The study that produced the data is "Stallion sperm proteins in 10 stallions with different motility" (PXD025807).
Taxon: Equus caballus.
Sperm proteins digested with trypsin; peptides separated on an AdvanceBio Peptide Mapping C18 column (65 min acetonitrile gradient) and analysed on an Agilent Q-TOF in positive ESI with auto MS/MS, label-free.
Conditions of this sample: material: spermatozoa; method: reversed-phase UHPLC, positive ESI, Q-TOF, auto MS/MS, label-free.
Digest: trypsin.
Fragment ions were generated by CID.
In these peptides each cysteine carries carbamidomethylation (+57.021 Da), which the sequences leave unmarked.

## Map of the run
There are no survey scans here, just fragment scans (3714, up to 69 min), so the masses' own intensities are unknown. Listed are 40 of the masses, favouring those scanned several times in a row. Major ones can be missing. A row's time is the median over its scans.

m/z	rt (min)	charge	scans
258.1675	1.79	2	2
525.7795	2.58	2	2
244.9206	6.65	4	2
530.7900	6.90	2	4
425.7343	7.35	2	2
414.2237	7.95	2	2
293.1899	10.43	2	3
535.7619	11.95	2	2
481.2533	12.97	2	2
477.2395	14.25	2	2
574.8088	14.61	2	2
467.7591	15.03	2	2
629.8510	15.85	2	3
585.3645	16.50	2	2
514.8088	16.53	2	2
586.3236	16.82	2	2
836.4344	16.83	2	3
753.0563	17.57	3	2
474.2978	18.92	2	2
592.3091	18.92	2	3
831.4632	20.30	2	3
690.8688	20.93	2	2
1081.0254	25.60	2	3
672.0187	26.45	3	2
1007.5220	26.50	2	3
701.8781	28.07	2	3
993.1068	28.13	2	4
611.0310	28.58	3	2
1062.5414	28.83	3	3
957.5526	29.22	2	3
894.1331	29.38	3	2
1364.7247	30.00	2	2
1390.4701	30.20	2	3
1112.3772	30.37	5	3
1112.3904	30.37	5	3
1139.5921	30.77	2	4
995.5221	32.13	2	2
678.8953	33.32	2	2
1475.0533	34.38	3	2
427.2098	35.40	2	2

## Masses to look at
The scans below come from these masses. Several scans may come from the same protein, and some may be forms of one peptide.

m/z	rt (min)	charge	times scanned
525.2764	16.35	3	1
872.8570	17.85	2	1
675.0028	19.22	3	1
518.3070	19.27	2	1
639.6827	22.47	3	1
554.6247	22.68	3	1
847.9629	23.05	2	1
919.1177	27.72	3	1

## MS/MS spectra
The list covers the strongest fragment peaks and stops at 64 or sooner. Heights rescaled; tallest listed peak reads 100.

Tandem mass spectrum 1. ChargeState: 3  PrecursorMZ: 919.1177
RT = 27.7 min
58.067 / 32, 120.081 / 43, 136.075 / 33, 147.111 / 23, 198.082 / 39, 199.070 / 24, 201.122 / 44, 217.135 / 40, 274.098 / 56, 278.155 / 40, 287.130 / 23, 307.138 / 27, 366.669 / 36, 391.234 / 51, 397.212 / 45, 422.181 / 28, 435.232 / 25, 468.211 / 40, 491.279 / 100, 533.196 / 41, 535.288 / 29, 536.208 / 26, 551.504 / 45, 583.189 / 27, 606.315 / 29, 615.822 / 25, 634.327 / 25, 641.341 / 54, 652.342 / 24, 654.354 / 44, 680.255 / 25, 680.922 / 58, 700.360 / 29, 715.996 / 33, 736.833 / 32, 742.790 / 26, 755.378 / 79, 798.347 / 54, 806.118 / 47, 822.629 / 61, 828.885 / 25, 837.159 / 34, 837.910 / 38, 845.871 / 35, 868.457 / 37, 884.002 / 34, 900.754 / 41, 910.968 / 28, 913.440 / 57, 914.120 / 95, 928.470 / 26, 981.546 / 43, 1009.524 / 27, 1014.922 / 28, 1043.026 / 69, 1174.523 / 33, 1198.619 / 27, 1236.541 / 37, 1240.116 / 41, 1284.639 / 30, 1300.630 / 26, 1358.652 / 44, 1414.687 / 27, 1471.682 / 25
Rank 1: HLYNINLLSSEGGGYEQDINFLMK
Conf.: high, 90%
Protein: Angiotensin-converting enzyme (ACE, F6ZSR4)
Interpreted peaks:
58.067 / 32 ?, 120.081 / 43 immonium F, 136.075 / 33 immonium Y, 147.111 / 23 y1, 198.082 / 39 ?, 199.070 / 24 ?, 201.122 / 44 ?, 217.135 / 40 ?, 274.098 / 56 ?, 278.155 / 40 y2, 287.130 / 23 ?, 307.138 / 27 ?, 366.669 / 36 ?, 391.234 / 51 y3, 397.212 / 45 ?, 422.181 / 28 ?, 435.232 / 25 ?, 468.211 / 40 ?, 491.279 / 100 b8++, 533.196 / 41 ?, 535.288 / 29 ?, 536.208 / 26 ?, 551.504 / 45 ?, 583.189 / 27 ?, 606.315 / 29 ?, 615.822 / 25 ?, 634.327 / 25 b11-NH3++, 641.341 / 54 b5, 652.342 / 24 y5, 654.354 / 44 ?, 680.255 / 25 ?, 680.922 / 58 ?, 700.360 / 29 ?, 715.996 / 33 ?, 736.833 / 32 ?, 742.790 / 26 ?, 755.378 / 79 b6, 798.347 / 54 ?, 806.118 / 47 ?, 822.629 / 61 ?, 828.885 / 25 ?, 837.159 / 34 ?, 837.910 / 38 ?, 845.871 / 35 ?, 868.457 / 37 b7, 884.002 / 34 ?, 900.754 / 41 ?, 910.968 / 28 ?, 913.440 / 57 parent-NH3+++, 914.120 / 95 ?, 928.470 / 26 ?, 981.546 / 43 b8, 1009.524 / 27 ?, 1014.922 / 28 ?, 1043.026 / 69 ?, 1174.523 / 33 b21-NH3++, 1198.619 / 27 ?, 1236.541 / 37 ?, 1240.116 / 41 ?, 1284.639 / 30 b11, 1300.630 / 26 y10, 1358.652 / 44 ?, 1414.687 / 27 y12, 1471.682 / 25 y13

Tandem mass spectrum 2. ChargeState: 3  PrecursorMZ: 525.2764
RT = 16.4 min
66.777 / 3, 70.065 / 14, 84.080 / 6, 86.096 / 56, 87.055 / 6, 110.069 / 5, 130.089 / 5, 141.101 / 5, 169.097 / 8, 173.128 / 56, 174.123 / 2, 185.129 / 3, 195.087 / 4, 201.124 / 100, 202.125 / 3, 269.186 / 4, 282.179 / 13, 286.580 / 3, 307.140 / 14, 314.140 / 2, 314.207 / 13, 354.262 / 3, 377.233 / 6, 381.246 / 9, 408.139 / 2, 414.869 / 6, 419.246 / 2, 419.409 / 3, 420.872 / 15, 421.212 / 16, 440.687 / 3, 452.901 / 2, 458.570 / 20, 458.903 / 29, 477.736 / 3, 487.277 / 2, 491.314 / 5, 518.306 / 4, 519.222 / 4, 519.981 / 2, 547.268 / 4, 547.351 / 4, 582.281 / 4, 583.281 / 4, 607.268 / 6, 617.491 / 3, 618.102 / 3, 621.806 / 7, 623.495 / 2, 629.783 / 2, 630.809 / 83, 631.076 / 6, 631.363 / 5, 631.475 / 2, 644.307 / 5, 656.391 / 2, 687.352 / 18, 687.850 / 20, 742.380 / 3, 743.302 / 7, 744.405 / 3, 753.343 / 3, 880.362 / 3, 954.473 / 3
Rank 1: SIIPAIVHHSPDCK
Conf.: very high, 99%
Protein: L-lactate dehydrogenase (LDHC, A0A5F5PIH4)
Interpreted peaks:
66.777 / 3 ?, 70.065 / 14 immonium P, 84.080 / 6 immonium K-NH3, 86.096 / 56 immonium L/I, 87.055 / 6 ?, 110.069 / 5 immonium H, 130.089 / 5 ?, 141.101 / 5 int. PA-CO, 169.097 / 8 int. PA, 173.128 / 56 a2, 174.123 / 2 ?, 185.129 / 3 int. AI, 195.087 / 4 ?, 201.124 / 100 b2, 202.125 / 3 b2 13C, 269.186 / 4 ?, 282.179 / 13 int. IPA, 286.580 / 3 ?, 307.140 / 14 y2, 314.140 / 2 ?, 314.207 / 13 b3, 354.262 / 3 ?, 377.233 / 6 ?, 381.246 / 9 int. PAIV, 408.139 / 2 ?, 414.869 / 6 ?, 419.246 / 2 ?, 419.409 / 3 ?, 420.872 / 15 y11+++, 421.212 / 16 ?, 440.687 / 3 y7++, 452.901 / 2 ?, 458.570 / 20 y12+++, 458.903 / 29 y12+++ 13C, 477.736 / 3 ?, 487.277 / 2 int. IVHH, 491.314 / 5 ?, 518.306 / 4 int. PAIVH, 519.222 / 4 y4, 519.981 / 2 ?, 547.268 / 4 ?, 547.351 / 4 ?, 582.281 / 4 y10++, 583.281 / 4 ?, 607.268 / 6 ?, 617.491 / 3 ?, 618.102 / 3 ?, 621.806 / 7 y11-H2O++, 623.495 / 2 ?, 629.783 / 2 ?, 630.809 / 83 y11++, 631.076 / 6 ?, 631.363 / 5 ?, 631.475 / 2 ?, 644.307 / 5 ?, 656.391 / 2 ?, 687.352 / 18 y12++, 687.850 / 20 y12++ 13C, 742.380 / 3 ?, 743.302 / 7 y6, 744.405 / 3 ?, 753.343 / 3 ?, 880.362 / 3 y7, 954.473 / 3 ?

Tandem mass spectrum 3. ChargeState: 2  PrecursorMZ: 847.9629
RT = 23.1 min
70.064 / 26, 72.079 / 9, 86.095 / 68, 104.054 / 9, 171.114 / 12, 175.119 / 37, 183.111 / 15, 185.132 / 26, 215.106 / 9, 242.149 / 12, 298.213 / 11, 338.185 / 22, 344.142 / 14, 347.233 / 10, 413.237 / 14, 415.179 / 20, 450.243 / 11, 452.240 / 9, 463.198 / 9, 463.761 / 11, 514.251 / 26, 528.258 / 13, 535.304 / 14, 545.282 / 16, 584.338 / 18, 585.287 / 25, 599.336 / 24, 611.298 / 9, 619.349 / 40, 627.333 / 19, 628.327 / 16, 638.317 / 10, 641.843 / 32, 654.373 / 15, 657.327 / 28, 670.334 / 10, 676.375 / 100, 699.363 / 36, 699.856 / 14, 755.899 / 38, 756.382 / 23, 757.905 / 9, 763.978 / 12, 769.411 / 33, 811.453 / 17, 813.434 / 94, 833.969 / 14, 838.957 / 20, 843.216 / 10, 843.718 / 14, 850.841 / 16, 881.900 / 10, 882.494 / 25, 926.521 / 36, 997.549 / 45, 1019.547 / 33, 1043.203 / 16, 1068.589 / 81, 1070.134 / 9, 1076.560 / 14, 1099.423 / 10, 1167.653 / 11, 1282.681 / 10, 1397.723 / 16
Rank 1: LALDDVAALHGPIAYR
Conf.: very high, 99%
Protein: L-amino-acid oxidase (IL4I1, A0A5F5PJ15)
Interpreted peaks:
70.064 / 26 immonium P, 72.079 / 9 immonium V, 86.095 / 68 immonium L/I, 104.054 / 9 ?, 171.114 / 12 ?, 175.119 / 37 y1, 183.111 / 15 ?, 185.132 / 26 b2, 215.106 / 9 ?, 242.149 / 12 int. VAA, 298.213 / 11 b3, 338.185 / 22 y2, 344.142 / 14 int. LDD, 347.233 / 10 ?, 413.237 / 14 b4, 415.179 / 20 int. ALDD, 450.243 / 11 ?, 452.240 / 9 ?, 463.198 / 9 ?, 463.761 / 11 y8++, 514.251 / 26 ?, 528.258 / 13 b5, 535.304 / 14 ?, 545.282 / 16 ?, 584.338 / 18 y11++, 585.287 / 25 ?, 599.336 / 24 a6, 611.298 / 9 ?, 619.349 / 40 y5, 627.333 / 19 b6, 628.327 / 16 ?, 638.317 / 10 ?, 641.843 / 32 y12++, 654.373 / 15 ?, 657.327 / 28 ?, 670.334 / 10 ?, 676.375 / 100 y6, 699.363 / 36 y13++, 699.856 / 14 ?, 755.899 / 38 y14++, 756.382 / 23 ?, 757.905 / 9 ?, 763.978 / 12 ?, 769.411 / 33 b8, 811.453 / 17 ?, 813.434 / 94 y7, 833.969 / 14 ?, 838.957 / 20 parent-H2O++, 843.216 / 10 ?, 843.718 / 14 ?, 850.841 / 16 ?, 881.900 / 10 ?, 882.494 / 25 b9, 926.521 / 36 y8, 997.549 / 45 y9, 1019.547 / 33 b10, 1043.203 / 16 ?, 1068.589 / 81 y10, 1070.134 / 9 ?, 1076.560 / 14 b11, 1099.423 / 10 ?, 1167.653 / 11 y11, 1282.681 / 10 y12, 1397.723 / 16 y13

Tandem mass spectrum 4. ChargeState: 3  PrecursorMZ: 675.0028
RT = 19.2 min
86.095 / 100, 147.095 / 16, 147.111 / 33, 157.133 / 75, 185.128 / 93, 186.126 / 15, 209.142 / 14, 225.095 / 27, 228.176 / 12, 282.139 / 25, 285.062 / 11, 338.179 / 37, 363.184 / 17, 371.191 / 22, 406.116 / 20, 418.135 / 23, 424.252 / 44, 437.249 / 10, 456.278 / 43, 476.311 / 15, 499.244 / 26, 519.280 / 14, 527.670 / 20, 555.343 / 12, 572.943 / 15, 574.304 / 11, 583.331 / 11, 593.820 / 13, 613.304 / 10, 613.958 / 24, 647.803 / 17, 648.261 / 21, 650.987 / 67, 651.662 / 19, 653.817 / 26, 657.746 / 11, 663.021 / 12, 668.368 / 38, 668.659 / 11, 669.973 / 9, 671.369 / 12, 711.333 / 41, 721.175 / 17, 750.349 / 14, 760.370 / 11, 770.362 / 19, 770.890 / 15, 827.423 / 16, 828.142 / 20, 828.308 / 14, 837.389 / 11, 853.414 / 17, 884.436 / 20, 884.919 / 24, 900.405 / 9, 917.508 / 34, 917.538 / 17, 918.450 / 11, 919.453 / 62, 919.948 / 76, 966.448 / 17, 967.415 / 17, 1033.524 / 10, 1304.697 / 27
Rank 1: ALADLVHSHIQ(deam)SNELCSK
Conf.: low, 40%
Protein: Ferrochelatase (FECH, F6SY68), if the peptide is right
Interpreted peaks:
86.095 / 100 immonium L/I, 147.095 / 16 ?, 147.111 / 33 y1, 157.133 / 75 a2, 185.128 / 93 b2, 186.126 / 15 ?, 209.142 / 14 ?, 225.095 / 27 ?, 228.176 / 12 ?, 282.139 / 25 ?, 285.062 / 11 ?, 338.179 / 37 ?, 363.184 / 17 ?, 371.191 / 22 b4, 406.116 / 20 ?, 418.135 / 23 ?, 424.252 / 44 ?, 437.249 / 10 ?, 456.278 / 43 ?, 476.311 / 15 ?, 499.244 / 26 ?, 519.280 / 14 ?, 527.670 / 20 ?, 555.343 / 12 ?, 572.943 / 15 ?, 574.304 / 11 ?, 583.331 / 11 ?, 593.820 / 13 b11++, 613.304 / 10 ?, 613.958 / 24 ?, 647.803 / 17 ?, 648.261 / 21 ?, 650.987 / 67 ?, 651.662 / 19 ?, 653.817 / 26 ?, 657.746 / 11 ?, 663.021 / 12 ?, 668.368 / 38 ?, 668.659 / 11 ?, 669.973 / 9 ?, 671.369 / 12 ?, 711.333 / 41 ?, 721.175 / 17 ?, 750.349 / 14 y6, 760.370 / 11 ?, 770.362 / 19 y13++, 770.890 / 15 ?, 827.423 / 16 ?, 828.142 / 20 ?, 828.308 / 14 ?, 837.389 / 11 y7, 853.414 / 17 ?, 884.436 / 20 y15++, 884.919 / 24 ?, 900.405 / 9 ?, 917.508 / 34 ?, 917.538 / 17 ?, 918.450 / 11 ?, 919.453 / 62 ?, 919.948 / 76 y16++, 966.448 / 17 ?, 967.415 / 17 ?, 1033.524 / 10 ?, 1304.697 / 27 ?

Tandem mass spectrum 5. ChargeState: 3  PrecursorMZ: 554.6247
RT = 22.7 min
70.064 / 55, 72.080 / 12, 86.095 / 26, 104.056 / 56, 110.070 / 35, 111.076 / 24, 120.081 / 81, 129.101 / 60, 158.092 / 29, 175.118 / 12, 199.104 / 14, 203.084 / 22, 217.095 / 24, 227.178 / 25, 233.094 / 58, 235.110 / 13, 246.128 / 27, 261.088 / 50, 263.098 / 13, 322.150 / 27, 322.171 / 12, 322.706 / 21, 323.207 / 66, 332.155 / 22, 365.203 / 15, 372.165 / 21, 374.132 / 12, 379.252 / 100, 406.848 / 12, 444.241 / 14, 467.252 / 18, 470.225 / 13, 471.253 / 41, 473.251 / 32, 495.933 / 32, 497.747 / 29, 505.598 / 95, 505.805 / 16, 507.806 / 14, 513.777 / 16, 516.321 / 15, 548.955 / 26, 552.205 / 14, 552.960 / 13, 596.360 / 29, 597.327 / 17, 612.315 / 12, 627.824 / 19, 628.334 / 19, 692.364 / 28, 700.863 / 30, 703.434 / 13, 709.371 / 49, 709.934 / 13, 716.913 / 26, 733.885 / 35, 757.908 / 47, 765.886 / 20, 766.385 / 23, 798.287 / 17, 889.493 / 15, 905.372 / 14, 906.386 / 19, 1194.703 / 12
Rank 1: FPSHFSSDLKDLLR
Conf.: very high, 99%
Protein: cAMP-dependent protein kinase catalytic subunit alpha (PRKACA, A0A9L0T2N3)
Interpreted peaks:
70.064 / 55 immonium P, 72.080 / 12 ?, 86.095 / 26 immonium L/I, 104.056 / 56 ?, 110.070 / 35 immonium H, 111.076 / 24 ?, 120.081 / 81 immonium F, 129.101 / 60 ?, 158.092 / 29 y1-NH3, 175.118 / 12 y1, 199.104 / 14 ?, 203.084 / 22 ?, 217.095 / 24 ?, 227.178 / 25 ?, 233.094 / 58 ?, 235.110 / 13 b4++, 246.128 / 27 ?, 261.088 / 50 ?, 263.098 / 13 ?, 322.150 / 27 int. PSH, 322.171 / 12 ?, 322.706 / 21 y5++, 323.207 / 66 ?, 332.155 / 22 b3, 365.203 / 15 ?, 372.165 / 21 int. SHF, 374.132 / 12 ?, 379.252 / 100 y6++, 406.848 / 12 ?, 444.241 / 14 y11+++, 467.252 / 18 ?, 470.225 / 13 ?, 471.253 / 41 ?, 473.251 / 32 y12+++, 495.933 / 32 ?, 497.747 / 29 ?, 505.598 / 95 y13+++, 505.805 / 16 ?, 507.806 / 14 ?, 513.777 / 16 ?, 516.321 / 15 y4, 548.955 / 26 parent-NH3+++, 552.205 / 14 ?, 552.960 / 13 ?, 596.360 / 29 ?, 597.327 / 17 y10++, 612.315 / 12 ?, 627.824 / 19 ?, 628.334 / 19 ?, 692.364 / 28 ?, 700.863 / 30 y12-NH3++, 703.434 / 13 ?, 709.371 / 49 y12++, 709.934 / 13 ?, 716.913 / 26 ?, 733.885 / 35 ?, 757.908 / 47 y13++, 765.886 / 20 ?, 766.385 / 23 ?, 798.287 / 17 ?, 889.493 / 15 ?, 905.372 / 14 b8, 906.386 / 19 ?, 1194.703 / 12 ?

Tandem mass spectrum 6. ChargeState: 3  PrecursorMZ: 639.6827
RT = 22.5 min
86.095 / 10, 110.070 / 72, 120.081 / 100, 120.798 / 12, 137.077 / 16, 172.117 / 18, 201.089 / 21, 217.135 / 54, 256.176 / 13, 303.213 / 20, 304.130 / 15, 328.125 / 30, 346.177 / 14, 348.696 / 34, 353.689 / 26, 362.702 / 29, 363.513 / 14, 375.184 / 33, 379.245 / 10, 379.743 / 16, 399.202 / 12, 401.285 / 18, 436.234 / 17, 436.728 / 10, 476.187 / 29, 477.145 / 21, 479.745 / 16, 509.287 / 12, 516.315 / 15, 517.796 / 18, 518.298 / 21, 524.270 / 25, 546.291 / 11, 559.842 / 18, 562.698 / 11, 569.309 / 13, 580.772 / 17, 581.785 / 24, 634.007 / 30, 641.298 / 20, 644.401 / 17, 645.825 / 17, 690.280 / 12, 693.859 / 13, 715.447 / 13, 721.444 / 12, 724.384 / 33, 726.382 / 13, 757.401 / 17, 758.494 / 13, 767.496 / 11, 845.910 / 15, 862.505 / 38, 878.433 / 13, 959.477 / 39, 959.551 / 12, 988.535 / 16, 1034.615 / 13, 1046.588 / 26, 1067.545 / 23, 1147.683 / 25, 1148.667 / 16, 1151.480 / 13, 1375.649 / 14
Relative to scan 5, this peptide measures about 255.17 Da heavier. Recurring here: scan 5's y4 and y6++. Shifted by that mass, divided by the ion's charge: that scan's b4++ to 362.702 (b6++ here).
Rank 1: VRFPSHFSSDLKDLLR
Conf.: very high, 99%
Protein: cAMP-dependent protein kinase catalytic subunit alpha (PRKACA, A0A9L0T2N3)
Interpreted peaks:
86.095 / 10 immonium L/I, 110.070 / 72 immonium H, 120.081 / 100 immonium F, 120.798 / 12 ?, 137.077 / 16 ?, 172.117 / 18 ?, 201.089 / 21 ?, 217.135 / 54 ?, 256.176 / 13 b2, 303.213 / 20 ?, 304.130 / 15 ?, 328.125 / 30 ?, 346.177 / 14 ?, 348.696 / 34 ?, 353.689 / 26 b6-H2O++, 362.702 / 29 b6++, 363.513 / 14 ?, 375.184 / 33 ?, 379.245 / 10 y6++, 379.743 / 16 ?, 399.202 / 12 ?, 401.285 / 18 y3, 436.234 / 17 b7++, 436.728 / 10 ?, 476.187 / 29 ?, 477.145 / 21 ?, 479.745 / 16 b8++, 509.287 / 12 ?, 516.315 / 15 y4, 517.796 / 18 ?, 518.298 / 21 ?, 524.270 / 25 ?, 546.291 / 11 ?, 559.842 / 18 ?, 562.698 / 11 ?, 569.309 / 13 b5-H2O, 580.772 / 17 b10++, 581.785 / 24 ?, 634.007 / 30 parent-NH3+++, 641.298 / 20 ?, 644.401 / 17 y5, 645.825 / 17 ?, 690.280 / 12 ?, 693.859 / 13 ?, 715.447 / 13 ?, 721.444 / 12 ?, 724.384 / 33 b6, 726.382 / 13 ?, 757.401 / 17 ?, 758.494 / 13 ?, 767.496 / 11 ?, 845.910 / 15 ?, 862.505 / 38 ?, 878.433 / 13 ?, 959.477 / 39 ?, 959.551 / 12 y8, 988.535 / 16 ?, 1034.615 / 13 ?, 1046.588 / 26 y9, 1067.545 / 23 ?, 1147.683 / 25 ?, 1148.667 / 16 ?, 1151.480 / 13 ?, 1375.649 / 14 ?

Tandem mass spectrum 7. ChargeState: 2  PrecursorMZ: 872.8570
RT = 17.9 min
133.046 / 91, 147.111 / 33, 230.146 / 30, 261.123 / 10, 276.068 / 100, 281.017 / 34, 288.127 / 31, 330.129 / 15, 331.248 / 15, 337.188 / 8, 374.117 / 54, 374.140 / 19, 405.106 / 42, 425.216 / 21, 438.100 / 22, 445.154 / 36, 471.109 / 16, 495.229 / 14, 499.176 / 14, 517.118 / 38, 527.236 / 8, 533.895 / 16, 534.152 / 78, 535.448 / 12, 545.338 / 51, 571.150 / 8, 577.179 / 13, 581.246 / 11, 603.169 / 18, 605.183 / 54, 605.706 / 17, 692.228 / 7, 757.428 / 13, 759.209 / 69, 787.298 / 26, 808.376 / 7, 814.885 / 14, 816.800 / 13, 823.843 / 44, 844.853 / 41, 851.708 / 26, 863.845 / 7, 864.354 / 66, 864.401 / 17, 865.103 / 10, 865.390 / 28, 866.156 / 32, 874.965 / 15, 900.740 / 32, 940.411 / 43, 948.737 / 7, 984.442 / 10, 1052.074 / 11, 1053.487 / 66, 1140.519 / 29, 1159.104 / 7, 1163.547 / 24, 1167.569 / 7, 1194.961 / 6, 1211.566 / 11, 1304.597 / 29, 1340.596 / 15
Rank 1: CDEEASIGNAEGSFMK
Conf.: very high, 99%
Protein: LRRC37A/B like protein 1 C-terminal domain-containing protein (LOC100063851, A0A9L0T5T2)
Interpreted peaks:
133.046 / 91 ?, 147.111 / 33 y1, 230.146 / 30 ?, 261.123 / 10 y2-NH3, 276.068 / 100 b2, 281.017 / 34 ?, 288.127 / 31 ?, 330.129 / 15 int. EEA, 331.248 / 15 ?, 337.188 / 8 ?, 374.117 / 54 int. DEE, 374.140 / 19 ?, 405.106 / 42 b3, 425.216 / 21 y3, 438.100 / 22 ?, 445.154 / 36 int. DEEA, 471.109 / 16 ?, 495.229 / 14 y4-NH3, 499.176 / 14 ?, 517.118 / 38 ?, 527.236 / 8 ?, 533.895 / 16 ?, 534.152 / 78 b4, 535.448 / 12 ?, 545.338 / 51 ?, 571.150 / 8 ?, 577.179 / 13 ?, 581.246 / 11 ?, 603.169 / 18 ?, 605.183 / 54 b5, 605.706 / 17 ?, 692.228 / 7 b6, 757.428 / 13 ?, 759.209 / 69 ?, 787.298 / 26 b7-H2O, 808.376 / 7 ?, 814.885 / 14 ?, 816.800 / 13 ?, 823.843 / 44 ?, 844.853 / 41 ?, 851.708 / 26 ?, 863.845 / 7 parent-H2O++, 864.354 / 66 parent-NH3++, 864.401 / 17 ?, 865.103 / 10 ?, 865.390 / 28 y8-H2O, 866.156 / 32 ?, 874.965 / 15 ?, 900.740 / 32 ?, 940.411 / 43 y9, 948.737 / 7 ?, 984.442 / 10 ?, 1052.074 / 11 ?, 1053.487 / 66 y10, 1140.519 / 29 y11, 1159.104 / 7 ?, 1163.547 / 24 ?, 1167.569 / 7 ?, 1194.961 / 6 ?, 1211.566 / 11 y12, 1304.597 / 29 ?, 1340.596 / 15 y13

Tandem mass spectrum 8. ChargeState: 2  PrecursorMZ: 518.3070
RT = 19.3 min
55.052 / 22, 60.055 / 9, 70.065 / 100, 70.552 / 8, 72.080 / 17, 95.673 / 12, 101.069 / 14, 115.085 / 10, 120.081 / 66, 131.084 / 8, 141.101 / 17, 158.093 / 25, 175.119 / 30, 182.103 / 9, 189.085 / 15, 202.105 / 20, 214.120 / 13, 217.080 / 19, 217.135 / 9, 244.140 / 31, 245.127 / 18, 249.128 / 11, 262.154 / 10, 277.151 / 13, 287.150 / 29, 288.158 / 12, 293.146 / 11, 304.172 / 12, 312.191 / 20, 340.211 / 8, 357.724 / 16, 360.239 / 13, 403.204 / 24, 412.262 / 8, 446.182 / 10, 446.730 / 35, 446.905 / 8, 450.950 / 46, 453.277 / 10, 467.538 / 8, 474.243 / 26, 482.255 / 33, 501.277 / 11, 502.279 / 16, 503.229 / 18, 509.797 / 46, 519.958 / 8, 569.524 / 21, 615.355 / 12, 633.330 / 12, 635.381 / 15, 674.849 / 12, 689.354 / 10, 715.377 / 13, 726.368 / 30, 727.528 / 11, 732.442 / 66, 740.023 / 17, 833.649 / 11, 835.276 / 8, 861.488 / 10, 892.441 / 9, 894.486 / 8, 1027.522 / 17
Rank 1: FRPTLVFR
Conf.: very high, 98%
Protein: 4-aminobutyrate aminotransferase, mitochondrial (ABAT, A0A5F5PIM6)
Interpreted peaks:
55.052 / 22 ?, 60.055 / 9 ?, 70.065 / 100 immonium P, 70.552 / 8 ?, 72.080 / 17 immonium V, 95.673 / 12 ?, 101.069 / 14 ?, 115.085 / 10 ?, 120.081 / 66 immonium F, 131.084 / 8 ?, 141.101 / 17 ?, 158.093 / 25 y1-NH3, 175.119 / 30 y1, 182.103 / 9 ?, 189.085 / 15 ?, 202.105 / 20 ?, 214.120 / 13 ?, 217.080 / 19 ?, 217.135 / 9 ?, 244.140 / 31 ?, 245.127 / 18 ?, 249.128 / 11 ?, 262.154 / 10 ?, 277.151 / 13 ?, 287.150 / 29 b2-NH3, 288.158 / 12 ?, 293.146 / 11 ?, 304.172 / 12 b2, 312.191 / 20 int. PTL, 340.211 / 8 ?, 357.724 / 16 b6++, 360.239 / 13 ?, 403.204 / 24 ?, 412.262 / 8 ?, 446.182 / 10 ?, 446.730 / 35 ?, 446.905 / 8 ?, 450.950 / 46 ?, 453.277 / 10 ?, 467.538 / 8 ?, 474.243 / 26 ?, 482.255 / 33 ?, 501.277 / 11 ?, 502.279 / 16 b4, 503.229 / 18 ?, 509.797 / 46 parent-NH3++, 519.958 / 8 ?, 569.524 / 21 ?, 615.355 / 12 b5, 633.330 / 12 ?, 635.381 / 15 y5, 674.849 / 12 ?, 689.354 / 10 ?, 715.377 / 13 ?, 726.368 / 30 ?, 727.528 / 11 ?, 732.442 / 66 y6, 740.023 / 17 ?, 833.649 / 11 ?, 835.276 / 8 ?, 861.488 / 10 b7, 892.441 / 9 ?, 894.486 / 8 ?, 1027.522 / 17 ?

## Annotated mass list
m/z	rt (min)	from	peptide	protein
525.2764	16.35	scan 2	SIIPAIVHHSPDCK	LDHC
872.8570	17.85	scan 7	CDEEASIGNAEGSFMK	LRRC37A/B like protein 1 C-terminal domain-containing protein (A0A9L0T5T2)
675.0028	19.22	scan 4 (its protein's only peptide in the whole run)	ALADLVHSHIQ(deam)SNELCSK (only a guess)	FECH, if the peptide is right (rests on one peptide)
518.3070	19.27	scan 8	FRPTLVFR	ABAT
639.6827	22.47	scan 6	VRFPSHFSSDLKDLLR	PRKACA
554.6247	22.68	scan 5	FPSHFSSDLKDLLR	PRKACA
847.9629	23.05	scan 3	LALDDVAALHGPIAYR	IL4I1
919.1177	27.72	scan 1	HLYNINLLSSEGGGYEQDINFLMK	ACE

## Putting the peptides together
- Scans 5 and 6: 2 peptides of cAMP-dependent protein kinase catalytic subunit alpha (PRKACA, A0A9L0T2N3). These scans cover residues 248-263 of its 343 residues.